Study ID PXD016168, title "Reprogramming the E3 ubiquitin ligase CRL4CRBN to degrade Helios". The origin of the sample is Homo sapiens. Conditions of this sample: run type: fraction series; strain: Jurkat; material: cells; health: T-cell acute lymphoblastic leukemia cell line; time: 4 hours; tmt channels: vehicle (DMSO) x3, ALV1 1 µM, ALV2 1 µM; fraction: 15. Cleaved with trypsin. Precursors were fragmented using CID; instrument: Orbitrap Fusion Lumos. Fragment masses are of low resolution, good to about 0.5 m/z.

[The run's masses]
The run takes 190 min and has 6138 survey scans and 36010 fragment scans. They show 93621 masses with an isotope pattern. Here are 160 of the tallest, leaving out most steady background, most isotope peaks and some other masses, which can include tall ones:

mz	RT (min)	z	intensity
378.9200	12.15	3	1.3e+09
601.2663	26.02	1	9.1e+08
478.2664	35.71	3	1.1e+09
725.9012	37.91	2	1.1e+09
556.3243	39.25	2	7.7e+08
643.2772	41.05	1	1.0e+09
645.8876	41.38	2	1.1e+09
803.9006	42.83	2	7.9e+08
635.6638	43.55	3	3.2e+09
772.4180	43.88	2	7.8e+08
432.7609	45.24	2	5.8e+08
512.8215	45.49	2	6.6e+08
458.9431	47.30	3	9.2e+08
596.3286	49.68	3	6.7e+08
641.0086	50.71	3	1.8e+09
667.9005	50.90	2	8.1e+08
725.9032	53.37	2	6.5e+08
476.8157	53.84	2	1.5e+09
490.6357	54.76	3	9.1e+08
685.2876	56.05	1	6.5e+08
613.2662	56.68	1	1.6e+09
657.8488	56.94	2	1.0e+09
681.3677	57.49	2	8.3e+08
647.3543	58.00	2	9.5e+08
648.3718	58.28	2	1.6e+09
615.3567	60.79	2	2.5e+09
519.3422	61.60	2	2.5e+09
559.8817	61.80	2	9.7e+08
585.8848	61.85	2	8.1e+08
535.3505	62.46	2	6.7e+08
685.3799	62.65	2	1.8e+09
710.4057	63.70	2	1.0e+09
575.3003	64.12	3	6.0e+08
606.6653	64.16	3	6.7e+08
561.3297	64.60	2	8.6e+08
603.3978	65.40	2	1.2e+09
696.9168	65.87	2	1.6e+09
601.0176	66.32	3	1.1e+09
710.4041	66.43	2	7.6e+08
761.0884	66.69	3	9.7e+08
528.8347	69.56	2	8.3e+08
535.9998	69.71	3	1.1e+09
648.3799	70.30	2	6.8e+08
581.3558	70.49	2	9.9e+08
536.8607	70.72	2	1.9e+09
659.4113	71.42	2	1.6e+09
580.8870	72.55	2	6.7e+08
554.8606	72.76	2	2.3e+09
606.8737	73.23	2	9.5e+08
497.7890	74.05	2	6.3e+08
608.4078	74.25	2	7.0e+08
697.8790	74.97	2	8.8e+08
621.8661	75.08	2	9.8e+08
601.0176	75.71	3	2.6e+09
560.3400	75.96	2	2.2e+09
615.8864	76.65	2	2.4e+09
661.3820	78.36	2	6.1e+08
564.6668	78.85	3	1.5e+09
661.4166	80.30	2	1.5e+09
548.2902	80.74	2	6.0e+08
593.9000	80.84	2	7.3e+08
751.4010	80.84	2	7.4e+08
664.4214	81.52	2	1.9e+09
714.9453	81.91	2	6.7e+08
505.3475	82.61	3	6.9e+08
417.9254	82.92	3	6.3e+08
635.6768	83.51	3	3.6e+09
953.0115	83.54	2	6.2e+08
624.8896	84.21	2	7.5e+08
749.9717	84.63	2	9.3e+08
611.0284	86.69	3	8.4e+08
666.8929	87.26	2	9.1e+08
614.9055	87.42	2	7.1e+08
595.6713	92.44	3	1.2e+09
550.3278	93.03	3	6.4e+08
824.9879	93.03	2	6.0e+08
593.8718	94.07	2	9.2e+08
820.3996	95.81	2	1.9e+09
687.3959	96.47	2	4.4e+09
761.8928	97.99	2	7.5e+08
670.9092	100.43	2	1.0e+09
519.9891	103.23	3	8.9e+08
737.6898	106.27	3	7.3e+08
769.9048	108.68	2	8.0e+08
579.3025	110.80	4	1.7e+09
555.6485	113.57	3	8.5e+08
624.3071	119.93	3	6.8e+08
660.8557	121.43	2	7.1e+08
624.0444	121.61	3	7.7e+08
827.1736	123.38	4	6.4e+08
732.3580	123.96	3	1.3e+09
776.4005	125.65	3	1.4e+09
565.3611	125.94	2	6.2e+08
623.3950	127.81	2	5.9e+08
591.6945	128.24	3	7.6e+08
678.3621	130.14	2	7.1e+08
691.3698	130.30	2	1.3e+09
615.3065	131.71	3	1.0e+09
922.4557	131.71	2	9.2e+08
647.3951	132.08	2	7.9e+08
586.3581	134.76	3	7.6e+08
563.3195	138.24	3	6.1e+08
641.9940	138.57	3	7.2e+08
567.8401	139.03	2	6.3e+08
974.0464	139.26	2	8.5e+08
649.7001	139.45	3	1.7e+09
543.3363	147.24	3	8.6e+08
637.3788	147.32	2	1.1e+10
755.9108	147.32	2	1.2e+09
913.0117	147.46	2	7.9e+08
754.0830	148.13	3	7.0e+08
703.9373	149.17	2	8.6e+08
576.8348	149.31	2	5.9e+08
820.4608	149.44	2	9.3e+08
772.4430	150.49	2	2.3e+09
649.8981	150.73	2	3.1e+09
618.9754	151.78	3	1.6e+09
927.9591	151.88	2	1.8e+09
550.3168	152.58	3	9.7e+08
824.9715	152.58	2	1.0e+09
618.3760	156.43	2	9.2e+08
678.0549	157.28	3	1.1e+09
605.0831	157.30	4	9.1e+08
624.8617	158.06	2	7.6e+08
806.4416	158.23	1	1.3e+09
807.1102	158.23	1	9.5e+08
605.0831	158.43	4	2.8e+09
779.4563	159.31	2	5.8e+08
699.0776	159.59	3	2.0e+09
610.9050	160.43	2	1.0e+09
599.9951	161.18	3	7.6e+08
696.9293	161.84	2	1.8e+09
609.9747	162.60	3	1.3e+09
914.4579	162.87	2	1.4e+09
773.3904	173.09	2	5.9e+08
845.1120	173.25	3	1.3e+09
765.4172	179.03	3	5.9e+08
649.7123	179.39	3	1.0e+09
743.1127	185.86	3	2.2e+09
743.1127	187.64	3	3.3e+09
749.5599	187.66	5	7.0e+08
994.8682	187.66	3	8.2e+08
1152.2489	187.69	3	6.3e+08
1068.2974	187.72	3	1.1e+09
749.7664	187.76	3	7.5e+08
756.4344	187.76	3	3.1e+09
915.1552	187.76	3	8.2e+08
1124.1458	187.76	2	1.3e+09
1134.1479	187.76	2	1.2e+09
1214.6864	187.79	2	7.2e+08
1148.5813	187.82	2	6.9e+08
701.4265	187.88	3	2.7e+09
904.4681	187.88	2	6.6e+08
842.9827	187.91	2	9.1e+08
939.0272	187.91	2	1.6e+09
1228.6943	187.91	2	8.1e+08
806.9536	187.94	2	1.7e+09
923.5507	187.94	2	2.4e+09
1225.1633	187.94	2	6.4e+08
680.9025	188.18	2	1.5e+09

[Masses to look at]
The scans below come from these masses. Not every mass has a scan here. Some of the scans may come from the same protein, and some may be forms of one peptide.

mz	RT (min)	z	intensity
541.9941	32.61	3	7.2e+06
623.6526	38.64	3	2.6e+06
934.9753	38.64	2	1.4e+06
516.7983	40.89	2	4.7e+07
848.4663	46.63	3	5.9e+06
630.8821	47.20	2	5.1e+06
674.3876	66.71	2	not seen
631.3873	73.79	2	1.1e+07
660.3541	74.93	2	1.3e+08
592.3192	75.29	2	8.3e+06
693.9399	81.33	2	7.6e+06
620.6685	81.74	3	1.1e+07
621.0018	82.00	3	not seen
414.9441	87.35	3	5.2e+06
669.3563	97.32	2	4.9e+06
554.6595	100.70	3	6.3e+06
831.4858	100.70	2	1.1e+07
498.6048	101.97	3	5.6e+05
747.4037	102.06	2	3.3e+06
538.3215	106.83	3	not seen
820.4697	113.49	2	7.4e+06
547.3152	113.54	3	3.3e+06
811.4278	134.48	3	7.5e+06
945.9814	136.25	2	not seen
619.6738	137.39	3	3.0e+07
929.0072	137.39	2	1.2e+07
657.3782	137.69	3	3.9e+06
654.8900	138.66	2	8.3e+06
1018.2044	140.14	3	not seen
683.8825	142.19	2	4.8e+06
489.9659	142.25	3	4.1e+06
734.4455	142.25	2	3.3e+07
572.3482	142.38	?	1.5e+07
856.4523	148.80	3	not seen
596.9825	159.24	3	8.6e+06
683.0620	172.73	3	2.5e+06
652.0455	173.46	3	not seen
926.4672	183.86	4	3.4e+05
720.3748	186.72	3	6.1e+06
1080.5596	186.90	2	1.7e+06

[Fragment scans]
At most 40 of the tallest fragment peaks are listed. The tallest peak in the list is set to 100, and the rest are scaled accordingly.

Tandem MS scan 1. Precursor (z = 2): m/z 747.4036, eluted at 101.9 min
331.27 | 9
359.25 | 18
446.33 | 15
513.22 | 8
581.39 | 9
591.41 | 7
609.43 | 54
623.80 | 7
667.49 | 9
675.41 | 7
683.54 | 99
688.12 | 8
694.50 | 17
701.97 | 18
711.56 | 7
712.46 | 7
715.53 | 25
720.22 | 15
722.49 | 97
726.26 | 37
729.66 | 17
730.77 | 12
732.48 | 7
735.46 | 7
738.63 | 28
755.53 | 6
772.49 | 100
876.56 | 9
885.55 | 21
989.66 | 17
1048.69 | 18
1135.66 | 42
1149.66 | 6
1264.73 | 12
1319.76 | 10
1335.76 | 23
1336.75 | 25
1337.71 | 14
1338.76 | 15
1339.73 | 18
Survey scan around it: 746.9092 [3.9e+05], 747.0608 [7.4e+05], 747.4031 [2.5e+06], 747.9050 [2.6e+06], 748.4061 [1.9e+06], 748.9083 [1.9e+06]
Best hit: (+229.16)-ESYIPGIC(+57.02)VAR, very strong
From: Src-like-adapter (SLA, Q13239)
Explained peaks: 331.27 is a1; 359.25 is b1; 446.33 is b2; 581.39 is a3; 591.41 is b3-H2O; 609.43 is b3; 675.41 is y6; 694.50 is a4; 722.49 is b4; 738.63 is precursor-H2O++; 755.53 is y7-NH3; 772.49 is y7; 876.56 is b6; 885.55 is y8; 989.66 is b7; 1048.69 is y9; 1135.66 is y10; 1149.66 is b8; 1319.76 is b10

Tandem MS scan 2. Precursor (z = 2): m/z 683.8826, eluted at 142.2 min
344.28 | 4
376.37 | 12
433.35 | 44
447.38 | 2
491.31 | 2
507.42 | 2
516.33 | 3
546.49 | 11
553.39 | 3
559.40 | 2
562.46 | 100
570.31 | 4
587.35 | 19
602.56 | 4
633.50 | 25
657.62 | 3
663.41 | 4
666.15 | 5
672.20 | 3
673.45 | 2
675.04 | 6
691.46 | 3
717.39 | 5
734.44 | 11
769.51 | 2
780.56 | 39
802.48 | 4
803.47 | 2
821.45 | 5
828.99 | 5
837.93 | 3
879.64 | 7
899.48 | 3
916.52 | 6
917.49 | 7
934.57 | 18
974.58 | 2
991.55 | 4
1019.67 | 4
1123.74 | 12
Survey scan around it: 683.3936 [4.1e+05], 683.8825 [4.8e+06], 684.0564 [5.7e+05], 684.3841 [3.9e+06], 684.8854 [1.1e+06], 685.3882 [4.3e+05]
Best hit: NEPFVFSLGK(+229.16), very strong
From: Peptidyl-prolyl cis-trans isomerase FKBP5 (FKBP5, Q13451)
Explained peaks: 376.37 is y1; 433.35 is y2; 546.49 is y3; 559.40 is a5; 562.46 is y8++; 570.31 is b5-NH3; 587.35 is b5; 633.50 is y4; 675.04 is precursor-H2O++; 717.39 is b6-NH3; 734.44 is b6; 780.56 is y5; 821.45 is b7; 879.64 is y6; 916.52 is b8-H2O; 917.49 is b8-NH3; 934.57 is b8; 974.58 is b9-NH3; 991.55 is b9; 1123.74 is y8

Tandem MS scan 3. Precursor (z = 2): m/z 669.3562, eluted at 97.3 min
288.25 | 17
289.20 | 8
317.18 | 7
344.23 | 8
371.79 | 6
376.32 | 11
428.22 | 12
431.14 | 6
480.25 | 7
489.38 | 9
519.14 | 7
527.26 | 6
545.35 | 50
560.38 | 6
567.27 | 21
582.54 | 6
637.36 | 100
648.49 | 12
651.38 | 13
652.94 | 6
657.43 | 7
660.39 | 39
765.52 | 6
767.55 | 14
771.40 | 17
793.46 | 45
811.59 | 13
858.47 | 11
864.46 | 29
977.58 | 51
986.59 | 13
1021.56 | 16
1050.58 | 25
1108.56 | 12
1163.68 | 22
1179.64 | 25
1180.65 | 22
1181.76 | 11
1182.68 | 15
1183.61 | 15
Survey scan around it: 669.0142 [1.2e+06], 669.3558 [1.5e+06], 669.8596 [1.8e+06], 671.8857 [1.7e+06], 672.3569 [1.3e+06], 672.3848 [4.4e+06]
Best hit: (+229.16)-SYSPEALWR, very strong
From: Spatacsin (SPG11, Q96JI7)
Explained peaks: 317.18 is b1; 344.23 is y2-NH3; 480.25 is b2; 527.26 is y4-H2O; 545.35 is y4; 567.27 is b3; 657.43 is y5-NH3; 660.39 is precursor-H2O++; 765.52 is a5; 771.40 is y6; 793.46 is b5; 858.47 is y7; 864.46 is b6; 977.58 is b7; 1021.56 is y8; 1163.68 is b8

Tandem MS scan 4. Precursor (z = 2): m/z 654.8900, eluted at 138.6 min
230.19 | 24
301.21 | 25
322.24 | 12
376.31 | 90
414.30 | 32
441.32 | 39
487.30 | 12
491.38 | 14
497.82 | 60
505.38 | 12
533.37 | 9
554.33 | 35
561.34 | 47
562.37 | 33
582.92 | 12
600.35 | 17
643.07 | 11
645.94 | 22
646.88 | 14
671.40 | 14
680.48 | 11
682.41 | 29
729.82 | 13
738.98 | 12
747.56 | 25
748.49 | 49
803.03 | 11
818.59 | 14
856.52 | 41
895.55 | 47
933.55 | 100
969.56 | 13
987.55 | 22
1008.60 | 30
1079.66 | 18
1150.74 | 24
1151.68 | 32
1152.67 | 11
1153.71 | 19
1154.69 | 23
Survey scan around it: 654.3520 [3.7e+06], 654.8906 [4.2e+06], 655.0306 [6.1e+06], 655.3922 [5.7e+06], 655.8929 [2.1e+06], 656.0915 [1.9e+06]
Best hit: (+229.16)-ALFWADK(+229.16), very strong
From: Cell division cycle protein 16 homolog (CDC16, Q13042)
Explained peaks: 301.21 is b1; 376.31 is y1; 414.30 is b2; 491.38 is y2; 533.37 is a3; 561.34 is b3; 645.94 is precursor-H2O++; 747.56 is b4; 748.49 is y4; 818.59 is b5; 895.55 is y5; 933.55 is b6; 1008.60 is y6

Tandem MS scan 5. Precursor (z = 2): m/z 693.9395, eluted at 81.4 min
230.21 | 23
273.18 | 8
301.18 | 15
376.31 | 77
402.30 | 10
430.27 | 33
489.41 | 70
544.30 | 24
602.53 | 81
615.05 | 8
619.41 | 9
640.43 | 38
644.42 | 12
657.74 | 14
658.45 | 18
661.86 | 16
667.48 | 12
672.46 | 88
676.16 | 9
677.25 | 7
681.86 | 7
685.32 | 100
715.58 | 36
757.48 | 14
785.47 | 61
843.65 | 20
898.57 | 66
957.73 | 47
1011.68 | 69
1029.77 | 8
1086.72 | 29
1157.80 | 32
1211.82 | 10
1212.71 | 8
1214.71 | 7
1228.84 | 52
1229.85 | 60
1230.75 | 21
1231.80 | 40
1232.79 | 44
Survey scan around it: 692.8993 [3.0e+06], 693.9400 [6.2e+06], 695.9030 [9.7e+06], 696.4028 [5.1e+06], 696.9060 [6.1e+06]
Best hit: (+229.16)-AENQILLK(+229.16), very strong
From: Centrosomal protein of 290 kDa (CEP290, O15078)
Explained peaks: 273.18 is a1; 301.18 is b1; 376.31 is y1; 402.30 is a2; 430.27 is b2; 489.41 is y2; 544.30 is b3; 602.53 is y3; 644.42 is a4; 672.46 is b4; 685.32 is precursor-H2O++; 715.58 is y4; 757.48 is a5; 785.47 is b5; 843.65 is y5; 898.57 is b6; 957.73 is y6; 1011.68 is b7; 1086.72 is y7

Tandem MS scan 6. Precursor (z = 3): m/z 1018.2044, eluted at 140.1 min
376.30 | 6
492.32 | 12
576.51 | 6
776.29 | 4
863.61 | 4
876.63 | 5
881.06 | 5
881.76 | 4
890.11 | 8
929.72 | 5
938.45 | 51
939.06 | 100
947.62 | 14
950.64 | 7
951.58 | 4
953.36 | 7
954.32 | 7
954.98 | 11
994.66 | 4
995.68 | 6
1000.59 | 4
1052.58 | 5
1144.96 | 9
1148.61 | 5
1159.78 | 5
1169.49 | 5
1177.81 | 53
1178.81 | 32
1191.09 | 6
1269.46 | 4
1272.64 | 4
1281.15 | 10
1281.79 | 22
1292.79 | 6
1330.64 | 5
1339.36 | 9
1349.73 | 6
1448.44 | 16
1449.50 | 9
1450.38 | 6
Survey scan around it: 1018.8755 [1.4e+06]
Best hit: (+229.16)-FDGSENRPFSPSPLN(+0.98)NISSTVTVK(+229.16), moderate; else (+229.16)-FDGSENRPFSPSPLNN(+0.98)ISSTVTVK(+229.16), very weak
Same sequence; the site is what is uncertain.
From: Telomere-associated protein RIF1 (RIF1, Q5UIP0)
Explained peaks for the leading candidate: 376.30 is y1; 492.32 is b2; 576.51 is y3; 863.61 is y6; 881.06 is b14++; 938.45 is b15++; 950.64 is y7; 951.58 is y7 M+1; 995.68 is b16++; 1000.59 is y17-H2O++; 1144.96 is y19++; 1159.78 is y9-H2O; 1177.81 is y9; 1178.81 is y9 M+1; 1292.79 is y10; 1339.36 is b23++; 1349.73 is b10-NH3

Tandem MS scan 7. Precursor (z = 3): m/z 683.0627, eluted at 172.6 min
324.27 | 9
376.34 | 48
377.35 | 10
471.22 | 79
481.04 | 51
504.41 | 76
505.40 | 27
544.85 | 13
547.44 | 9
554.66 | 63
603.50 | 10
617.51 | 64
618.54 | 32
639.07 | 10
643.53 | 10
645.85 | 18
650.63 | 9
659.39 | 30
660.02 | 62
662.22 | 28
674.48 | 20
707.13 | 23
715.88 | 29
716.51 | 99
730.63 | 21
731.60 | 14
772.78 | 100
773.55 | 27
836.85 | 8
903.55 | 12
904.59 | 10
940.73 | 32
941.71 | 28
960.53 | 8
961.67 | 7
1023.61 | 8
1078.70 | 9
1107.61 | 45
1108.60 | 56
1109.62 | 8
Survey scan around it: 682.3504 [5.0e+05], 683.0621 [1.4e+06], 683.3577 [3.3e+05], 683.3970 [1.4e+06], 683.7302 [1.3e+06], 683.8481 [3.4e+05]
Best hit: (+229.16)-GATALEMGM(+15.99)PLLLQK(+229.16), strong
From: Telomere-associated protein RIF1 (RIF1, Q5UIP0)
Explained peaks: 376.34 is y1; 377.35 is y1 M+1; 481.04 is b8++; 504.41 is y2; 505.40 is y2 M+1; 554.66 is b9++; 617.51 is y3; 618.54 is y3 M+1; 643.53 is b5; 650.63 is b11-H2O++; 659.39 is b11++; 707.13 is b12-H2O++; 715.88 is b12++; 730.63 is y4; 772.78 is b13++; 903.55 is b7; 940.73 is y6; 960.53 is b8; 1107.61 is b9

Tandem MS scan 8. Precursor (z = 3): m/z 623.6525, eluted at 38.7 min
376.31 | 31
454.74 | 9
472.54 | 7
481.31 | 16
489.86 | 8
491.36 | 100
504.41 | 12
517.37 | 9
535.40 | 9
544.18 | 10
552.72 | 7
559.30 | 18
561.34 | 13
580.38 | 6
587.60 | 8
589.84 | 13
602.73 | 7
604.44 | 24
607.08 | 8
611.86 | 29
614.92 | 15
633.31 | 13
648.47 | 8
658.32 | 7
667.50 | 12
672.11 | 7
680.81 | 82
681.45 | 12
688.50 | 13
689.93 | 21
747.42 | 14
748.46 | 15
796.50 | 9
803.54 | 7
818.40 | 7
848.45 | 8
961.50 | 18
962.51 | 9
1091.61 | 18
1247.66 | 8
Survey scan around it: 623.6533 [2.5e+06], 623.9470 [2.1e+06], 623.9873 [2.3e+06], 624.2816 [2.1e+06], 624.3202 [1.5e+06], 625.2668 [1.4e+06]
Best hit: (+229.16)-SSLSNNEC(+57.02)GSLDK(+229.16), very strong
From: Telomere-associated protein RIF1 (RIF1, Q5UIP0)
Explained peaks: 376.31 is y1; 454.74 is y6++; 481.31 is b7++; 491.36 is y2; 517.37 is b3; 561.34 is b8++; 589.84 is b9++; 604.44 is y3 or b4; 633.31 is y9++ or b10++; 680.81 is b11-H2O++; 689.93 is b11++; 747.42 is b12++; 748.46 is y5; 961.50 is b7; 962.51 is b7 M+1

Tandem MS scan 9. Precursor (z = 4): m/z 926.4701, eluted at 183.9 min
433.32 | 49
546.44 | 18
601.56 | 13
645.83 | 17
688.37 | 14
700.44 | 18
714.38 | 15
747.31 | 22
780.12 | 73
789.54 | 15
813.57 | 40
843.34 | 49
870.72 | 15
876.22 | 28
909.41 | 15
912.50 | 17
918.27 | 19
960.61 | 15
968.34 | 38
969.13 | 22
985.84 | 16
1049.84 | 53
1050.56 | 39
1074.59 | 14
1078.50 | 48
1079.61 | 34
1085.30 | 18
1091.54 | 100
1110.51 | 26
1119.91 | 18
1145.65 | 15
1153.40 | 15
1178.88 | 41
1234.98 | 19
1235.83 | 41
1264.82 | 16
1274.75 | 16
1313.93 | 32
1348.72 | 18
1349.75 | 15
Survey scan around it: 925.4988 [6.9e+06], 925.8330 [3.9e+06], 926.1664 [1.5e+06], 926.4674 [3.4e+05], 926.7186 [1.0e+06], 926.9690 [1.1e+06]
Best hit: (+229.16)-NASGQTHYLSLSGFELYGTVNGVC(+57.02)EDQLGK(+229.16), strong
From: E3 ubiquitin-protein ligase HECTD1 (HECTD1, Q9ULT8)
Explained peaks: 433.32 is y2; 546.44 is y3; 601.56 is b9++; 789.54 is y5; 968.34 is b16++; 1049.84 is b17++; 1078.50 is y7; 1234.98 is b21++ or y9; 1348.72 is y10; 1349.75 is y10 M+1

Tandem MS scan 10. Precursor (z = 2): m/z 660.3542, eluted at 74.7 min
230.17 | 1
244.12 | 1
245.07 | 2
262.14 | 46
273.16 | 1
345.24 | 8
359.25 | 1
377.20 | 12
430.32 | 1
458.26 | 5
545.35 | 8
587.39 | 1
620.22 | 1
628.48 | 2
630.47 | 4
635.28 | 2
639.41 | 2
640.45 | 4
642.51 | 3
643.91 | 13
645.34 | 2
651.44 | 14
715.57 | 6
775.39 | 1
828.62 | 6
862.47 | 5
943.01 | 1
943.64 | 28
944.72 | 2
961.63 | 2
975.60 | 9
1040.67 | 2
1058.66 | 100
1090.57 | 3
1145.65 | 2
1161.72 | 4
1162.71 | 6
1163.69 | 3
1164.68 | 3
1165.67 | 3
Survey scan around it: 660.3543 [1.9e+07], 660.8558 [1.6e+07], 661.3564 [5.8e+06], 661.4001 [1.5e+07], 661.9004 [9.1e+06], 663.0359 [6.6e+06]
Best hit: (+229.16)-DLSLGLDDSR, very strong
From: Cyclin-dependent kinase 13 (CDK13, Q14004)
Explained peaks: 262.14 is y2; 345.24 is b1; 377.20 is y3; 430.32 is a2; 458.26 is b2; 545.35 is b3; 630.47 is a4; 640.45 is b4-H2O; 645.34 is y6-NH3; 651.44 is precursor-H2O++; 715.57 is b5; 828.62 is b6; 862.47 is y8; 943.64 is b7; 944.72 is b7 M+1; 975.60 is y9; 1058.66 is b8; 1145.65 is b9

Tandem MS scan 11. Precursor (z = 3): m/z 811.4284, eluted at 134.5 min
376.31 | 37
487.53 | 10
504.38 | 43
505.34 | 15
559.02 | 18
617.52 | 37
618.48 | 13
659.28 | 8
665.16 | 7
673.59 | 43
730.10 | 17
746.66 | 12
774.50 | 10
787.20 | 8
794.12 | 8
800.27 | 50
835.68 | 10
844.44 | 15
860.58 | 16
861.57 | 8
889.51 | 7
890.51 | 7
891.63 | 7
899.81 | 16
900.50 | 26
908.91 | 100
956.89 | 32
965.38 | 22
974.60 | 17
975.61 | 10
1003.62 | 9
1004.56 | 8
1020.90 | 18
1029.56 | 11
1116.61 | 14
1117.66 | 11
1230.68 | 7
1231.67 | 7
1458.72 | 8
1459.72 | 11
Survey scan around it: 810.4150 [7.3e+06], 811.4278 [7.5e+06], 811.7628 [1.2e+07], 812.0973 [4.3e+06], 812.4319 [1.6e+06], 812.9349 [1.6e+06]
Best hit: (+229.16)-ENSLTDNLNDLNNELQK(+229.16), very strong
From: Centrosomal protein of 290 kDa (CEP290, O15078)
Explained peaks: 376.31 is y1; 504.38 is y2; 505.34 is y2 M+1; 559.02 is b8++; 617.52 is y3; 618.48 is y3 M+1; 659.28 is y9++; 673.59 is b10++; 730.10 is b11++; 746.66 is y4; 774.50 is b5; 787.20 is b12++; 860.58 is y5; 861.57 is y5 M+1; 889.51 is b6; 908.91 is b14++; 965.38 is b15++; 974.60 is y6; 975.61 is y6 M+1; 1003.62 is b7; 1004.56 is b7 M+1; 1116.61 is b8; 1117.66 is b8 M+1; 1230.68 is b9; 1231.67 is b9 M+1; 1458.72 is b11

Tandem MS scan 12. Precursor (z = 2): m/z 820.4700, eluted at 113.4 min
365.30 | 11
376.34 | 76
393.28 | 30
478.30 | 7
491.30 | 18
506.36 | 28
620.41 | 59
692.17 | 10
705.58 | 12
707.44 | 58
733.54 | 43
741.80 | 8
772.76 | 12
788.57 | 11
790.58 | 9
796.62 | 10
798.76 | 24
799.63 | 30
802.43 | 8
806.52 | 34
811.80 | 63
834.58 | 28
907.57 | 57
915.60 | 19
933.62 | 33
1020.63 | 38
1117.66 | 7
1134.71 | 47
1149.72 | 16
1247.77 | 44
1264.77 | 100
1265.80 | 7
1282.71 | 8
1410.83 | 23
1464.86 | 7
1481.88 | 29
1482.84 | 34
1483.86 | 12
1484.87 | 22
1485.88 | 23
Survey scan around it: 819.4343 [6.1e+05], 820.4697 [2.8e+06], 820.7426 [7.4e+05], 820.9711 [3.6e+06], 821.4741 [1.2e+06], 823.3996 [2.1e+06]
Best hit: (+229.16)-YLNLTVSEDK(+229.16), very strong
From: Histone-lysine N-methyltransferase SETMAR (SETMAR, Q53H47)
Explained peaks: 365.30 is a1; 376.34 is y1; 393.28 is b1; 478.30 is a2; 491.30 is y2; 506.36 is b2; 620.41 is y3 or b3; 705.58 is a4; 707.44 is y4; 733.54 is b4; 788.57 is y5-H2O; 806.52 is y5; 811.80 is precursor-H2O++; 834.58 is b5; 907.57 is y6; 915.60 is b6-H2O; 933.62 is b6; 1020.63 is y7; 1117.66 is y8-NH3; 1134.71 is y8; 1149.72 is b8; 1247.77 is y9; 1264.77 is b9; 1265.80 is b9 M+1

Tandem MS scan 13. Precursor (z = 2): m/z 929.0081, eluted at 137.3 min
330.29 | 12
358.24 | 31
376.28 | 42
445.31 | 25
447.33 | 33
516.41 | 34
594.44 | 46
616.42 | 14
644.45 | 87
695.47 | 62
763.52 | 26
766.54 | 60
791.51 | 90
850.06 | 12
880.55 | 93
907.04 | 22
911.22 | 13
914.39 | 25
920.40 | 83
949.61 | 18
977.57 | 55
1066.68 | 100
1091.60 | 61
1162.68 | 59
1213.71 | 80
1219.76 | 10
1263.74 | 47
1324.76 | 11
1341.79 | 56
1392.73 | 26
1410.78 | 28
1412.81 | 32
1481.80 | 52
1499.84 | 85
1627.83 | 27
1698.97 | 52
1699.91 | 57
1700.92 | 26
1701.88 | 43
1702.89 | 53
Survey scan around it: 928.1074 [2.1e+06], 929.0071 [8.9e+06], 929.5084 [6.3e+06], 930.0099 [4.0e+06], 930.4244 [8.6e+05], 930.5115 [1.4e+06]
Best hit: (+229.16)-QSAQFWNATFAK(+229.16), very strong
From: Telomere-associated protein RIF1 (RIF1, Q5UIP0)
Explained peaks: 330.29 is a1; 358.24 is b1; 376.28 is y1; 445.31 is b2; 447.33 is y2; 516.41 is b3; 594.44 is y3; 616.42 is a4; 644.45 is b4; 695.47 is y4; 763.52 is a5; 766.54 is y5; 791.51 is b5; 880.55 is y6; 920.40 is precursor-H2O++; 949.61 is a6; 977.57 is b6; 1066.68 is y7; 1091.60 is b7; 1162.68 is b8; 1213.71 is y8; 1263.74 is b9; 1324.76 is y9-NH3; 1341.79 is y9; 1392.73 is b10-H2O; 1410.78 is b10; 1412.81 is y10; 1481.80 is b11; 1499.84 is y11

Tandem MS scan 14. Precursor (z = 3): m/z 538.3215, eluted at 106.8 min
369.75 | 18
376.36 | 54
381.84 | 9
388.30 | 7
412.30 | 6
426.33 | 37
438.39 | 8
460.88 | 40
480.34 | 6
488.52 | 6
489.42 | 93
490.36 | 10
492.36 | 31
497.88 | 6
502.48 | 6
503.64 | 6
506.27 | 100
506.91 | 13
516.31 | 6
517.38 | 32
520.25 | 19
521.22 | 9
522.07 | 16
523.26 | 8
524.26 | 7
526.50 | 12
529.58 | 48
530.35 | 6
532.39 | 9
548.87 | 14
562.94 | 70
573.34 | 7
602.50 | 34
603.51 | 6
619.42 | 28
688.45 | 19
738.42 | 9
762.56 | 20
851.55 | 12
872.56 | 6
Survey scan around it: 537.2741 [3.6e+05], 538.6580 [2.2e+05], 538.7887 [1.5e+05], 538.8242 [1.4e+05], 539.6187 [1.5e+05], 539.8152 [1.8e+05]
Best hit: (+229.16)-LHEELC(+57.02)ILK(+229.16), very strong
From: Isoform 2 of Centrosomal protein of 63 kDa (CEP63, Q96MT8-2) (or a close relative)
Explained peaks: 369.75 is b4++; 376.36 is y1; 381.84 is y4++; 426.33 is b5++; 438.39 is y5++; 480.34 is b2; 489.42 is y2; 490.36 is y2 M+1; 506.27 is b6++; 532.39 is precursor-H2O+++; 562.94 is b7++; 602.50 is y3; 603.51 is y3 M+1; 619.42 is b8++; 738.42 is b4; 762.56 is y4; 851.55 is b5

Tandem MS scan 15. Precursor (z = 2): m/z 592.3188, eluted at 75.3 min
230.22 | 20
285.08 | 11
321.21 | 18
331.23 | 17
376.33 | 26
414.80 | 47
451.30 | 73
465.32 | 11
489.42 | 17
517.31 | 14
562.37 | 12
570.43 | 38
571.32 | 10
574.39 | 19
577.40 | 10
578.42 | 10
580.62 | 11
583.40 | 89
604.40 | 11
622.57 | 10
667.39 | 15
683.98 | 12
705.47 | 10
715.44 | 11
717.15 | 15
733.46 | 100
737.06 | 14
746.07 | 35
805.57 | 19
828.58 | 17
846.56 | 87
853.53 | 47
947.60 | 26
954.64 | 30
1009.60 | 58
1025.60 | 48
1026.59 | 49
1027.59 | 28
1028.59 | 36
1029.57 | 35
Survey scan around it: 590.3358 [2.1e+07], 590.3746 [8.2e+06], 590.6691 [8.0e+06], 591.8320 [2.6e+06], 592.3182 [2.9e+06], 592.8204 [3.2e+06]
Best hit: (+229.16)-TWSELYR, very strong
From: Telomere-associated protein RIF1 (RIF1, Q5UIP0)
Explained peaks: 321.21 is y2-NH3; 331.23 is b1; 451.30 is y3; 489.42 is a2; 517.31 is b2; 562.37 is y4-H2O; 583.40 is precursor-H2O++; 604.40 is b3; 667.39 is y5; 705.47 is a4; 715.44 is b4-H2O; 733.46 is b4; 828.58 is b5-H2O; 846.56 is b5; 853.53 is y6; 1009.60 is b6

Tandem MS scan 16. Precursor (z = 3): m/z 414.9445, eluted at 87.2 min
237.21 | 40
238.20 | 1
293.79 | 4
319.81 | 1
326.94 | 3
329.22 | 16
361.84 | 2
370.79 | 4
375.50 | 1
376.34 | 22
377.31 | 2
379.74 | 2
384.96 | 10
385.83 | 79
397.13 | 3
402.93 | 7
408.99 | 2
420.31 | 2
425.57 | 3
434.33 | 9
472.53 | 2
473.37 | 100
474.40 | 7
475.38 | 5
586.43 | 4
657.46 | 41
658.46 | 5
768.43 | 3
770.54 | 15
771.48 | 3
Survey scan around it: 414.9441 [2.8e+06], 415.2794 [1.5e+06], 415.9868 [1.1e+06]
Best hit: (+229.16)-VIQSLPK(+229.16), weak; else (+229.16)-VSAVALPK(+229.16), very weak
Another sequence also explains some of the peaks.
From: Acyl-CoA-binding domain-containing protein 5 (ACBD5, Q5T8D3), if the peptide is right
Explained peaks for the leading candidate: 237.21 is y2++; 293.79 is y3++; 329.22 is b1; 376.34 is y1; 377.31 is y1 M+1; 385.83 is b5++; 434.33 is b6++; 473.37 is y2; 474.40 is y2 M+1; 586.43 is y3; 657.46 is b4; 658.46 is b4 M+1; 770.54 is b5; 771.48 is b5 M+1

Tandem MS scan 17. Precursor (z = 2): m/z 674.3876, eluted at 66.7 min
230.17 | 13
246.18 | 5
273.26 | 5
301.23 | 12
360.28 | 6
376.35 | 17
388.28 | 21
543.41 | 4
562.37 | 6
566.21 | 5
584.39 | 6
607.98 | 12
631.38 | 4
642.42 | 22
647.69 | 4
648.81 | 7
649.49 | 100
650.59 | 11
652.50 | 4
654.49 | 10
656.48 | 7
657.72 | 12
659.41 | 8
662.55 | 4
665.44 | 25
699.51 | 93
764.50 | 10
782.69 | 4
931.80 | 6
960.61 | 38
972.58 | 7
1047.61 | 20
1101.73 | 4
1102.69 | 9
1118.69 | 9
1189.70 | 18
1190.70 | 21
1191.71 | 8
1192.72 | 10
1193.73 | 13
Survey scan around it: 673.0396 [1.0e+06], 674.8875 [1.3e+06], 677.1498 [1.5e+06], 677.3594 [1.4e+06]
Best hit: (+229.16)-ASPVDSWK(+229.16), very strong
From: M-phase phosphoprotein 9 (MPHOSPH9, Q99550)
Explained peaks: 273.26 is a1; 301.23 is b1; 360.28 is a2; 376.35 is y1; 388.28 is b2; 562.37 is y2; 584.39 is b4; 631.38 is y3-H2O; 649.49 is y3; 650.59 is y3 M+1; 665.44 is precursor-H2O++; 699.51 is b5; 764.50 is y4; 960.61 is y6; 972.58 is b7; 1047.61 is y7

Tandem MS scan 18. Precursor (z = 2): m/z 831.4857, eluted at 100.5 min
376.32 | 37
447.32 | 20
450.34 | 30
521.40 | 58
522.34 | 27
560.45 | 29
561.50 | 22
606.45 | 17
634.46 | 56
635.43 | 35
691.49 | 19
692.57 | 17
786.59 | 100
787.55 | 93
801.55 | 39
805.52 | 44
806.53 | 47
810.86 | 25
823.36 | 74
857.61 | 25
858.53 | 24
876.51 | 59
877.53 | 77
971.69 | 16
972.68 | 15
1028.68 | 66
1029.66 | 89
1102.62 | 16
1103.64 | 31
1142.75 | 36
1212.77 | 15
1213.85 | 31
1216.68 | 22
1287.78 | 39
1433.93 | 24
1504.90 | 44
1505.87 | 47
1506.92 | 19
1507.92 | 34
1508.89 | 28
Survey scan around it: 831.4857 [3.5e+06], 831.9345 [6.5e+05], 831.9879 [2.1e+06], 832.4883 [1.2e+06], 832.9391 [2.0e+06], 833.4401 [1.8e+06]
Best hit: (+229.16)-GYAIGNAPELAK(+229.16), very strong
From: Ubiquitin carboxyl-terminal hydrolase BAP1 (BAP1, Q92560)
Explained peaks: 376.32 is y1; 447.32 is y2; 450.34 is b2; 521.40 is b3; 522.34 is b3 M+1; 560.45 is y3; 606.45 is a4; 634.46 is b4; 691.49 is b5; 786.59 is y5; 805.52 is b6; 823.36 is precursor-NH3++; 857.61 is y6; 876.51 is b7; 971.69 is y7; 1028.68 is y8; 1102.62 is b9; 1212.77 is y10

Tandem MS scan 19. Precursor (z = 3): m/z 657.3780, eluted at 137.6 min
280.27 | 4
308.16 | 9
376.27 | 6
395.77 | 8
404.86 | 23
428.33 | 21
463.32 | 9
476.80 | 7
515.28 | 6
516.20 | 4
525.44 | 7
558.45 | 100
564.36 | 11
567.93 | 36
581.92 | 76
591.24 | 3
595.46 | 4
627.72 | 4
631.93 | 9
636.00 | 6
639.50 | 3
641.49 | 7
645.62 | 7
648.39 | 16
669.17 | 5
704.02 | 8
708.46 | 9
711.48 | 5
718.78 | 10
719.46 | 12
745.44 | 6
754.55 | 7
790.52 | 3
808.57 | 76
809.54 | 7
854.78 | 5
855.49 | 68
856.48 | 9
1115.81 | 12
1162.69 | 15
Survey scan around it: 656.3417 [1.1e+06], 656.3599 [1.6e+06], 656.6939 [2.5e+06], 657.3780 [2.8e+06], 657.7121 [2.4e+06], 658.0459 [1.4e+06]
Best hit: (+229.16)-HDIIM(+15.99)PPLPFTSK(+229.16), very strong
From: HAUS augmin-like complex subunit 2 (HAUS2, Q9NVX0)
Explained peaks: 376.27 is y1; 404.86 is y5++; 428.33 is b5++; 463.32 is y2; 476.80 is b6++; 525.44 is b7++; 558.45 is y8++; 564.36 is y3; 581.92 is b8++; 595.46 is b3; 631.93 is y9++; 704.02 is b10++; 708.46 is b4; 711.48 is y4; 754.55 is b11++; 790.52 is y5-H2O; 808.57 is y5; 809.54 is y5 M+1; 855.49 is b5; 856.48 is b5 M+1; 1115.81 is y8; 1162.69 is b8

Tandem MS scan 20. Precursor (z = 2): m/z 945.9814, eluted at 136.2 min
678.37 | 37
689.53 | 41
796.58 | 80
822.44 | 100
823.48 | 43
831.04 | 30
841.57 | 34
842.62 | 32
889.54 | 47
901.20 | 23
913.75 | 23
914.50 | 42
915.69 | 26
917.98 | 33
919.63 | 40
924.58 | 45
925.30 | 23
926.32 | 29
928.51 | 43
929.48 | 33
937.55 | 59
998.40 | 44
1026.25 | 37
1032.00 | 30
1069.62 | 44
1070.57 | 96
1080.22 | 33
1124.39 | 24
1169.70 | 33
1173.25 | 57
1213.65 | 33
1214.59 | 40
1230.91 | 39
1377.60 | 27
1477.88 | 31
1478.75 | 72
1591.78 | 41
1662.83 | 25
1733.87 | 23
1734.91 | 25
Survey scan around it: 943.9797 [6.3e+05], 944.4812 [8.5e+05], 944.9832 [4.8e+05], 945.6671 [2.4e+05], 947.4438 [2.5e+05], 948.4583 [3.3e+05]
Best hit: (+229.16)-AITYYLDVSAEC(+57.02)TR, strong
From: E3 ubiquitin-protein ligase HECTD1 (HECTD1, Q9ULT8)
Explained peaks: 678.37 is b4; 822.44 is y7; 823.48 is y7 M+1; 841.57 is b5; 1069.62 is b7; 1213.65 is y10; 1477.88 is y12

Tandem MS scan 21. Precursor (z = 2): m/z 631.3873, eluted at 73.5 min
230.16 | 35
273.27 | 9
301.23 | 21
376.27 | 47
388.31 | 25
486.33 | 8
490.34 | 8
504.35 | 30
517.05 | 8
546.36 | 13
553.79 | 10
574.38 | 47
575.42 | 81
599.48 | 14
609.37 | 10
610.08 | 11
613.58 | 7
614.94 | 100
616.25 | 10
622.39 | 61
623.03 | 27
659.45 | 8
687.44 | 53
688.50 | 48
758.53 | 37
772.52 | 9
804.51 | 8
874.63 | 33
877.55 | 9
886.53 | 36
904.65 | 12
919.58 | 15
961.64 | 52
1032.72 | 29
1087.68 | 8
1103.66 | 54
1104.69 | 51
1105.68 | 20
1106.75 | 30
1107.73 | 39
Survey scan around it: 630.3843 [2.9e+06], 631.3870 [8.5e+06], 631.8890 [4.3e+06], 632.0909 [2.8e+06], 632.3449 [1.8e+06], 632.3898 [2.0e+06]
Best hit: (+229.16)-ASWIAQK(+229.16), strong
From: Di-N-acetylchitobiase (CTBS, Q01459)
Explained peaks: 273.27 is a1; 301.23 is b1; 376.27 is y1; 388.31 is b2; 486.33 is y2-H2O; 504.35 is y2; 546.36 is a3; 574.38 is b3; 575.42 is y3; 622.39 is precursor-H2O++; 659.45 is a4; 687.44 is b4; 688.50 is y4; 758.53 is b5; 874.63 is y5; 886.53 is b6; 961.64 is y6

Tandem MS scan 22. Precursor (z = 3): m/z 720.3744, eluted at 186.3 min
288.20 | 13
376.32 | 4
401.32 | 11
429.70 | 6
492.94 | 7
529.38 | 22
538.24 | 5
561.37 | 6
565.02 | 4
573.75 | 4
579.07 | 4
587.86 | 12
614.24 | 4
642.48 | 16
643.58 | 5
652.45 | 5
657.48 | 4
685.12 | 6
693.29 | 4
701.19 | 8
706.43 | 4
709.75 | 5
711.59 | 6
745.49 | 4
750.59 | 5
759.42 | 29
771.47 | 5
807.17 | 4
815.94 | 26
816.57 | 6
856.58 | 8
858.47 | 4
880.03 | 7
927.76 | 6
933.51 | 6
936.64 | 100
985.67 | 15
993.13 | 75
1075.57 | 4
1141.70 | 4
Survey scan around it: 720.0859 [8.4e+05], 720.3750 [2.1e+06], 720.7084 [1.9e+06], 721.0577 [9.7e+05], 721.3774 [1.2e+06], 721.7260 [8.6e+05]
Best hit: (+229.16)-AGNGQNSC(+57.02)GVEDVLQLLR, very strong
From: E3 ubiquitin-protein ligase HECTD1 (HECTD1, Q9ULT8)
Explained peaks: 288.20 is y2; 401.32 is y3; 529.38 is y4 or b4; 538.24 is b9++; 587.86 is b10++; 642.48 is y5; 643.58 is y5 M+1; 652.45 is b11++; 657.48 is b5; 759.42 is b13++; 771.47 is b6; 815.94 is y14++ or b14++; 856.58 is y7; 858.47 is b7; 880.03 is b15++; 936.64 is b16++; 985.67 is y8; 993.13 is b17++; 1075.57 is b9; 1141.70 is y10

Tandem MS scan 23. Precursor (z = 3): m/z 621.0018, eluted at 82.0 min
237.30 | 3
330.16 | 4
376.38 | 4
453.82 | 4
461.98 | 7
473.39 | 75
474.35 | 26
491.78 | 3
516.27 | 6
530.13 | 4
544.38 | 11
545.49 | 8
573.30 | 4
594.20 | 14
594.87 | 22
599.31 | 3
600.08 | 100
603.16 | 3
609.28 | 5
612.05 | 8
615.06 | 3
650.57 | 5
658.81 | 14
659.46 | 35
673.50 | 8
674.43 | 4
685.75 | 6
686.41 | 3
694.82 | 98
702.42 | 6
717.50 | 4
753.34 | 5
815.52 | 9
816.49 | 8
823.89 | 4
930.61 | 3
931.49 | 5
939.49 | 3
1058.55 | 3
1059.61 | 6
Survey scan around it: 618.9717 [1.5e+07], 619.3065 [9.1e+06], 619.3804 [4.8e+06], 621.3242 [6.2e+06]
Best hit: (+229.16)-SAQWLDQEEAPK(+229.16) with an M+1 precursor, strong; else (+229.16)-SAQWLDQ(+0.98)EEAPK(+229.16), very weak
Either deamidation, or the instrument picked a heavier isotope.
From: Histone-lysine N-methyltransferase SETMAR (SETMAR, Q53H47)
Explained peaks for the leading candidate: 237.30 is y2++; 376.38 is y1; 473.39 is y2; 474.35 is y2 M+1; 516.27 is b3; 544.38 is y3; 594.20 is b8++; 658.81 is b9++; 673.50 is y4; 694.82 is b10++; 702.42 is b4; 815.52 is b5; 1058.55 is b7

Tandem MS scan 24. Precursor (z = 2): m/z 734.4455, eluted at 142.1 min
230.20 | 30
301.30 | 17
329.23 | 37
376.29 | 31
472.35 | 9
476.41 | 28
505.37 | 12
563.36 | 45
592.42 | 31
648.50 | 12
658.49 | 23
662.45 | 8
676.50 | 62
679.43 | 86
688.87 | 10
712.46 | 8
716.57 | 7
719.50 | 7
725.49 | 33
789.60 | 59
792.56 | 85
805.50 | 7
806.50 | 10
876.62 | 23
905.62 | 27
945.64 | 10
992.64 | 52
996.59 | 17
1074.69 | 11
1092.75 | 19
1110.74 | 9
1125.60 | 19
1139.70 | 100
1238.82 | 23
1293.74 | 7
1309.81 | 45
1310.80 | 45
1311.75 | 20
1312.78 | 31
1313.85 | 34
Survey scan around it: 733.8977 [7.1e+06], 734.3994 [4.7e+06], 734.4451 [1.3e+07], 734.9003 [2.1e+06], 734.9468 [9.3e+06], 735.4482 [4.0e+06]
Best hit: (+229.16)-VFSIISSEK(+229.16), very strong
From: Nuclear valosin-containing protein-like (NVL, O15381)
Explained peaks: 301.30 is a1; 329.23 is b1; 376.29 is y1; 476.41 is b2; 505.37 is y2; 563.36 is b3; 592.42 is y3; 648.50 is a4; 658.49 is b4-H2O; 662.45 is y4-NH3; 676.50 is b4; 679.43 is y4; 725.49 is precursor-H2O++; 789.60 is b5; 792.56 is y5; 876.62 is b6; 905.62 is y6; 945.64 is b7-H2O; 992.64 is y7; 1074.69 is b8-H2O; 1092.75 is b8; 1139.70 is y8

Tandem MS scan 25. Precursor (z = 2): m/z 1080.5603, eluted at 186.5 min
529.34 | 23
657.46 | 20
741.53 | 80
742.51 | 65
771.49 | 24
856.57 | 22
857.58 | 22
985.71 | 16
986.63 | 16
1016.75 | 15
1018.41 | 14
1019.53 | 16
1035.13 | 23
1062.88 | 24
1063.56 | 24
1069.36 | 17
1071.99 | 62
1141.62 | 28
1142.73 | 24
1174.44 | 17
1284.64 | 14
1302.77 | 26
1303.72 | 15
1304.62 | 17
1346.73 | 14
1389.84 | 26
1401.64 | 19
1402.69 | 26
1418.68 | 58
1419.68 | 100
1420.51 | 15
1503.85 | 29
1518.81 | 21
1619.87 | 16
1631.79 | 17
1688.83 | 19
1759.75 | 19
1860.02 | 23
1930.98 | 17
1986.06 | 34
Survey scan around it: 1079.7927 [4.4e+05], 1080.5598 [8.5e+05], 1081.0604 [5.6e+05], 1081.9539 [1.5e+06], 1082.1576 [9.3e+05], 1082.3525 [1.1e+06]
Best hit: (+229.16)-AGNGQNSC(+57.02)GVEDVLQ(+0.98)LLR, moderate; else (+229.16)-AGNGQNSC(+57.02)GVEDVLQLLR with an M+1 precursor, very weak
Either deamidation, or the instrument picked a heavier isotope.
From: E3 ubiquitin-protein ligase HECTD1 (HECTD1, Q9ULT8)
Explained peaks for the leading candidate: 529.34 is b4; 657.46 is b5; 771.49 is b6; 857.58 is y7; 986.63 is y8; 1018.41 is b8; 1071.99 is precursor-H2O++; 1142.73 is y10; 1302.77 is y11; 1389.84 is y12; 1401.64 is b12-NH3; 1418.68 is b12; 1503.85 is y13; 1631.79 is y14; 1688.83 is y15; 1759.75 is b15; 1860.02 is y17; 1986.06 is b17

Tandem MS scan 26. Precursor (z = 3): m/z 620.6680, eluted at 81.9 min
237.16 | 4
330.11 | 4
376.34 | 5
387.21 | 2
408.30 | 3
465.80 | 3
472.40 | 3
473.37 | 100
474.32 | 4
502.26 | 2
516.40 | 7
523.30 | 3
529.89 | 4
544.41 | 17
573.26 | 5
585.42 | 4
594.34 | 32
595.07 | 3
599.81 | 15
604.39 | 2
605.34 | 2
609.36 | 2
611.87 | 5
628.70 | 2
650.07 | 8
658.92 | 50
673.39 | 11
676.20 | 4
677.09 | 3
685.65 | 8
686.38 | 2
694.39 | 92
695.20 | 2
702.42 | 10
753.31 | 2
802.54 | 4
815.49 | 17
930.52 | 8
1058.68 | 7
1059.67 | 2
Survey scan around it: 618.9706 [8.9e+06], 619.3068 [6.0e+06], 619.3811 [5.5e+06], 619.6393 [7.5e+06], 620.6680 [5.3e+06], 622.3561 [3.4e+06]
Best hit: (+229.16)-SAQWLDQEEAPK(+229.16), very strong
From: Histone-lysine N-methyltransferase SETMAR (SETMAR, Q53H47)
Explained peaks: 237.16 is y2++; 376.34 is y1; 473.37 is y2; 474.32 is y2 M+1; 516.40 is b3; 523.30 is y7++; 529.89 is b7++; 544.41 is y3; 585.42 is b8-H2O++; 594.34 is b8++; 658.92 is b9++; 694.39 is b10++; 702.42 is b4; 802.54 is y5; 815.49 is b5; 1058.68 is b7; 1059.67 is b7 M+1

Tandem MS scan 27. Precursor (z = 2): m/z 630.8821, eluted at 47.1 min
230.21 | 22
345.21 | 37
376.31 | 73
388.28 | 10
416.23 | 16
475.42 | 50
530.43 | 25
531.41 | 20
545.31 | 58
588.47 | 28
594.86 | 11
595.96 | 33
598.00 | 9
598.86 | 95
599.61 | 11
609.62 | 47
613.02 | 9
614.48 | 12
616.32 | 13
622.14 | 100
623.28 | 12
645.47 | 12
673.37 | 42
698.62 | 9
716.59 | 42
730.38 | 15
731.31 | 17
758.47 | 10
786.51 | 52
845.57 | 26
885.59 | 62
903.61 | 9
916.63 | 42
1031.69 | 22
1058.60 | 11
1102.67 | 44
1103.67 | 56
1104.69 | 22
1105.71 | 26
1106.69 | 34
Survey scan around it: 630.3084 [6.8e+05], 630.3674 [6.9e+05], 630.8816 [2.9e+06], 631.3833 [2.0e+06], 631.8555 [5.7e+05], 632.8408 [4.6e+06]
Best hit: (+229.16)-DAEQLVK(+229.16), very strong
From: Zinc finger protein 609 (ZNF609, O15014)
Explained peaks: 345.21 is b1; 376.31 is y1; 388.28 is a2; 416.23 is b2; 475.42 is y2; 545.31 is b3; 588.47 is y3; 622.14 is precursor-H2O++; 673.37 is b4; 716.59 is y4; 758.47 is a5; 786.51 is b5; 845.57 is y5; 885.59 is b6; 916.63 is y6

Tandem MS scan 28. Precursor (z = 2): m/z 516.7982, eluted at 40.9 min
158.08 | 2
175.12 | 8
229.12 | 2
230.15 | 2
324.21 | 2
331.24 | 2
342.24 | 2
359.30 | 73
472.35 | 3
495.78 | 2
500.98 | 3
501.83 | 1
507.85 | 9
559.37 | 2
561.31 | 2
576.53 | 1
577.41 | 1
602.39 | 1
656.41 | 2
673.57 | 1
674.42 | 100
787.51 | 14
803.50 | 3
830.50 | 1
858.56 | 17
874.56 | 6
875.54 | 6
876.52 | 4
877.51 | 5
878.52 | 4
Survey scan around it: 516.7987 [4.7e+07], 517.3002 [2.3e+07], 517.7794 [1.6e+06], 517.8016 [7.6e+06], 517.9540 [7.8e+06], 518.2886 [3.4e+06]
Best hit: (+229.16)-EISDIAR, weak; else (+229.16)-ELSDLAR, weak
The I/L forms fit the peaks equally well.
From: Centrosomal protein of 290 kDa (CEP290, O15078) (or a close relative)
Explained peaks for the leading candidate: 175.12 is y1; 331.24 is a1; 342.24 is y3-NH3; 359.30 is y3 or b1; 472.35 is b2; 507.85 is precursor-H2O++; 559.37 is b3; 561.31 is y5; 674.42 is y6; 787.51 is b5; 858.56 is b6

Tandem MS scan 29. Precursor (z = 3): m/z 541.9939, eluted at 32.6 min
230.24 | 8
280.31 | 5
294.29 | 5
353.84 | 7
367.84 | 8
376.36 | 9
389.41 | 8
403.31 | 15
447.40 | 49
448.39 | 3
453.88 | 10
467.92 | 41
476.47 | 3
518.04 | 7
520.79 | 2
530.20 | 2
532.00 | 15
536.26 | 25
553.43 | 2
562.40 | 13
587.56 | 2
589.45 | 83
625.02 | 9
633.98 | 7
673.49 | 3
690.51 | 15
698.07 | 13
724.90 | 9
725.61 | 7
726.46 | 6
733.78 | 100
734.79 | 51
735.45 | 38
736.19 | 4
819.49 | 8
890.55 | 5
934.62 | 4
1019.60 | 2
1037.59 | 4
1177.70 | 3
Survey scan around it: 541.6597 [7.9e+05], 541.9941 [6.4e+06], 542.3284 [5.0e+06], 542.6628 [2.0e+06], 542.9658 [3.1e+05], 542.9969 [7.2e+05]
Best hit: (+229.16)-K(+229.16)FAEQDAK(+229.16), very strong
From: Peptidyl-prolyl cis-trans isomerase FKBP5 (FKBP5, Q13451)
Explained peaks: 294.29 is b1++; 367.84 is b2++; 376.36 is y1; 403.31 is b3++; 447.40 is y2; 448.39 is y2 M+1; 467.92 is b4++; 532.00 is b5++; 536.26 is precursor-H2O+++; 562.40 is y3; 587.56 is b1; 589.45 is b6++; 625.02 is b7++; 673.49 is y4-NH3; 690.51 is y4; 819.49 is y5; 890.55 is y6; 934.62 is b4; 1019.60 is y7-H2O; 1037.59 is y7; 1177.70 is b6

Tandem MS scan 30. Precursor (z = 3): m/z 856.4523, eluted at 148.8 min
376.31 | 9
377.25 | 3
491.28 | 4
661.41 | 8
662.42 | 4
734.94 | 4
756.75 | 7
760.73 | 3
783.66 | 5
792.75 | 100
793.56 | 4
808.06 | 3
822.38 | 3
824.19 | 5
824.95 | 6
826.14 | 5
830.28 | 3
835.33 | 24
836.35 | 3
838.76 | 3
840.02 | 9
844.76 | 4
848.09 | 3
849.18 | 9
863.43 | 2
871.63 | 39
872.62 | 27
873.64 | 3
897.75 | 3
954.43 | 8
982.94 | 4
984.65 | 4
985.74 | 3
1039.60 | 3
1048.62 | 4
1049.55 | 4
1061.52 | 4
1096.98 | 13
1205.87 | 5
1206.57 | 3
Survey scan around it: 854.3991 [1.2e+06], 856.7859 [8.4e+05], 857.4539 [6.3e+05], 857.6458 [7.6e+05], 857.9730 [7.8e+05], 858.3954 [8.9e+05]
Best hit: (+229.16)-DVAFTVGEGED(-18.01)HDIPIGIDK(+229.16), weak; else (+229.16)-DVAFTVGEGEDHD(-18.01)IPIGIDK(+229.16), very weak; else (+229.16)-DVAFTVGEGE(-18.01)DHDIPIGIDK(+229.16), very weak
Same sequence; the site is what is uncertain.
From: Peptidyl-prolyl cis-trans isomerase FKBP5 (FKBP5, Q13451)
Explained peaks for the leading candidate: 376.31 is y1; 377.25 is y1 M+1; 491.28 is y2; 661.41 is y4; 734.94 is b12++; 792.75 is b13++; 824.95 is y13++; 840.02 is b14-H2O++; 849.18 is b14++; 871.63 is y6; 872.62 is y6 M+1; 954.43 is b16++; 984.65 is y7; 985.74 is y7 M+1; 1048.62 is b8; 1096.98 is b19++

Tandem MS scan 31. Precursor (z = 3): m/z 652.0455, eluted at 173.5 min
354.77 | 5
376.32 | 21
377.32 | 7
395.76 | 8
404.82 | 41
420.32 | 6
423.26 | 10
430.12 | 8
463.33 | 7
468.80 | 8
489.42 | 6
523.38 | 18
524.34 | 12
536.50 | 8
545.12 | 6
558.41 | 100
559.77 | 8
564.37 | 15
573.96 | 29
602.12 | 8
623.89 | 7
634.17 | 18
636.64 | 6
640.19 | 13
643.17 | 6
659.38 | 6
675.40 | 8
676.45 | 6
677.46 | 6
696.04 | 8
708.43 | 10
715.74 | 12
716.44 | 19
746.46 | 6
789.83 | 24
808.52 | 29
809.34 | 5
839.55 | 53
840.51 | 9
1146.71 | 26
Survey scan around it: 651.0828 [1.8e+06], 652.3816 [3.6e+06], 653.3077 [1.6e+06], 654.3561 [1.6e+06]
Against scan 19, the neutral mass is about 16.00 Da lighter. The peaks in common include that scan's b4, y1, y2, y3, y5, y5++ and y8++. Shifted by that mass, divided by the ion's charge: scan 19's b5 to 839.55, b5++ to 420.32, b6++ to 468.80, b8 to 1146.71, b8++ to 573.96.
Best hit: (+229.16)-HDIIMPPLPFTSK(+229.16), very strong
From: HAUS augmin-like complex subunit 2 (HAUS2, Q9NVX0)
Explained peaks: 354.77 is b4++; 376.32 is y1; 377.32 is y1 M+1; 404.82 is y5++; 420.32 is b5++; 463.33 is y2; 468.80 is b6++; 558.41 is y8++; 564.37 is y3; 573.96 is b8++; 623.89 is y9++; 696.04 is b10++; 708.43 is b4; 746.46 is b11++; 789.83 is b12++; 808.52 is y5; 809.34 is y5 M+1; 839.55 is b5; 840.51 is b5 M+1; 1146.71 is b8

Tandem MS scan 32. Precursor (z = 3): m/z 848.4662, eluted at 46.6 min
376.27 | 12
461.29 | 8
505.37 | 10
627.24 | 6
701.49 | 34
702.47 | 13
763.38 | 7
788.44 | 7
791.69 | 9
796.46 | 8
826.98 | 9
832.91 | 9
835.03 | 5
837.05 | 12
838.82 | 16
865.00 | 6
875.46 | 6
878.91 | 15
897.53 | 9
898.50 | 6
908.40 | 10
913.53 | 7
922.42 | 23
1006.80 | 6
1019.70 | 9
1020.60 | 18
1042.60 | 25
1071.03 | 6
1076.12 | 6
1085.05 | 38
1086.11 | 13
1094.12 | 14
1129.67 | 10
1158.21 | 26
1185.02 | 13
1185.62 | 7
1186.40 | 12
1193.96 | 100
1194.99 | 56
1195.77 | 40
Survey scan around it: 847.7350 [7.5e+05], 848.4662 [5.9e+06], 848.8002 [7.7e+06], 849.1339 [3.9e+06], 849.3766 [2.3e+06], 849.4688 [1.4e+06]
Best hit: (+229.16)-GSSPSIRPIQGSQGSSSPVEK(+229.16), strong
From: Ubiquitin carboxyl-terminal hydrolase BAP1 (BAP1, Q92560)
Explained peaks: 376.27 is y1; 461.29 is b3; 505.37 is y2; 701.49 is y4; 702.47 is y4 M+1; 763.38 is b13++; 788.44 is y5; 791.69 is b14++; 835.03 is b15++; 875.46 is y6; 878.91 is b16++; 897.53 is b7-NH3; 898.50 is b7-NH3 M+1; 922.42 is b17++; 1019.70 is y8; 1085.05 is b20++

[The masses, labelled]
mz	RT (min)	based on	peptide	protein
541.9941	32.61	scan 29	(+229.16)-K(+229.16)FAEQDAK(+229.16)	FKBP5
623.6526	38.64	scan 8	(+229.16)-SSLSNNEC(+57.02)GSLDK(+229.16)	RIF1
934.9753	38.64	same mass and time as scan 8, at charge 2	(+229.16)-SSLSNNEC(+57.02)GSLDK(+229.16)	RIF1
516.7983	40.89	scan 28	(+229.16)-EISDIAR (I or L uncertain)	CEP290 (or a close relative)
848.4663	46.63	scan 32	(+229.16)-GSSPSIRPIQGSQGSSSPVEK(+229.16)	BAP1
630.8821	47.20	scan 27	(+229.16)-DAEQLVK(+229.16)	ZNF609
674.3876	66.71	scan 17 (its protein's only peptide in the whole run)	(+229.16)-ASPVDSWK(+229.16)	MPHOSPH9 (rests on one peptide)
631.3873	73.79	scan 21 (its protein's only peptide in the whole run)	(+229.16)-ASWIAQK(+229.16)	CTBS (rests on one peptide)
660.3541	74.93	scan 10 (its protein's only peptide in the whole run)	(+229.16)-DLSLGLDDSR	CDK13 (rests on one peptide)
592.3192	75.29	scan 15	(+229.16)-TWSELYR	RIF1
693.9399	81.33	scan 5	(+229.16)-AENQILLK(+229.16)	CEP290
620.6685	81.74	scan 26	(+229.16)-SAQWLDQEEAPK(+229.16)	SETMAR
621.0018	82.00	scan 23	(+229.16)-SAQWLDQEEAPK(+229.16) with an M+1 precursor	SETMAR
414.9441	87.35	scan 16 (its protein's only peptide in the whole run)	(+229.16)-VIQSLPK(+229.16) (only a guess)	ACBD5, if the peptide is right (rests on one peptide)
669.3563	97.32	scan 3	(+229.16)-SYSPEALWR	SPG11
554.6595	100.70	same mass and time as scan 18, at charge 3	(+229.16)-GYAIGNAPELAK(+229.16)	BAP1
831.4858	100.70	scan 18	(+229.16)-GYAIGNAPELAK(+229.16)	BAP1
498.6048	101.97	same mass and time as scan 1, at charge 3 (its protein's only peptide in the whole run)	(+229.16)-ESYIPGIC(+57.02)VAR	SLA (rests on one peptide)
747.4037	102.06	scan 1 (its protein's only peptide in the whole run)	(+229.16)-ESYIPGIC(+57.02)VAR	SLA (rests on one peptide)
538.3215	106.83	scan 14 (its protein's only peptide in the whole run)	(+229.16)-LHEELC(+57.02)ILK(+229.16)	CEP63 (or a close relative) (rests on one peptide)
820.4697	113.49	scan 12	(+229.16)-YLNLTVSEDK(+229.16)	SETMAR
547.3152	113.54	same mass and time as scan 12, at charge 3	(+229.16)-YLNLTVSEDK(+229.16)	SETMAR
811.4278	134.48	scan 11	(+229.16)-ENSLTDNLNDLNNELQK(+229.16)	CEP290
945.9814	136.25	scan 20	(+229.16)-AITYYLDVSAEC(+57.02)TR	HECTD1
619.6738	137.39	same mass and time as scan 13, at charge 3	(+229.16)-QSAQFWNATFAK(+229.16)	RIF1
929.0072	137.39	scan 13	(+229.16)-QSAQFWNATFAK(+229.16)	RIF1
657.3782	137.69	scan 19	(+229.16)-HDIIM(+15.99)PPLPFTSK(+229.16)	HAUS2
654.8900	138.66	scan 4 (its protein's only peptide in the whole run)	(+229.16)-ALFWADK(+229.16)	CDC16 (rests on one peptide)
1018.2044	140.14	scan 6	(+229.16)-FDGSENRPFSPSPLN(+0.98)NISSTVTVK(+229.16) (site uncertain)	RIF1
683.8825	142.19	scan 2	NEPFVFSLGK(+229.16)	FKBP5
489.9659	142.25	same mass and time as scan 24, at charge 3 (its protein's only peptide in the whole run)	(+229.16)-VFSIISSEK(+229.16)	NVL (rests on one peptide)
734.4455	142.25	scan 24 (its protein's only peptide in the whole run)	(+229.16)-VFSIISSEK(+229.16)	NVL (rests on one peptide)
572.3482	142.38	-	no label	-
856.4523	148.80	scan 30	(+229.16)-DVAFTVGEGED(-18.01)HDIPIGIDK(+229.16) (site uncertain)	FKBP5
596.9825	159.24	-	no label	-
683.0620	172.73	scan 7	(+229.16)-GATALEMGM(+15.99)PLLLQK(+229.16)	RIF1
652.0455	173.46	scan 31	(+229.16)-HDIIMPPLPFTSK(+229.16)	HAUS2
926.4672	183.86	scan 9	(+229.16)-NASGQTHYLSLSGFELYGTVNGVC(+57.02)EDQLGK(+229.16)	HECTD1
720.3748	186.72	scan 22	(+229.16)-AGNGQNSC(+57.02)GVEDVLQLLR	HECTD1
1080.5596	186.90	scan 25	(+229.16)-AGNGQNSC(+57.02)GVEDVLQ(+0.98)LLR (uncertain)	HECTD1

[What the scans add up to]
- Scans 2, 29 and 30: 3 peptides of Peptidyl-prolyl cis-trans isomerase FKBP5 (FKBP5, Q13451). These scans cover residues 74-83, 185-204 and 415-422 of its 457 residues.
- Scans 5, 11 and 28: 3 peptides of Centrosomal protein of 290 kDa (CEP290, O15078). These scans cover residues 533-540, 1157-1163 and 1812-1828 of its 2479 residues. 1 of the peptides could also come from a close relative.
- Scans 6, 7, 8, 13 and 15: 5 peptides of Telomere-associated protein RIF1 (RIF1, Q5UIP0). These scans cover residues 203-217, 707-713, 930-941, 1148-1160 and 1227-1250 of its 2472 residues.
- Scans 9, 20, 22 and 25: 3 peptides of E3 ubiquitin-protein ligase HECTD1 (HECTD1, Q9ULT8). These scans cover residues 77-90, 1221-1250 and 1988-2005 of its 2610 residues.
- Scans 12, 23 and 26: 2 peptides of Histone-lysine N-methyltransferase SETMAR (SETMAR, Q53H47). These scans cover residues 266-275 and 508-519 of its 684 residues.
- Scans 18 and 32: 2 peptides of Ubiquitin carboxyl-terminal hydrolase BAP1 (BAP1, Q92560). These scans cover residues 128-139 and 581-601 of its 729 residues.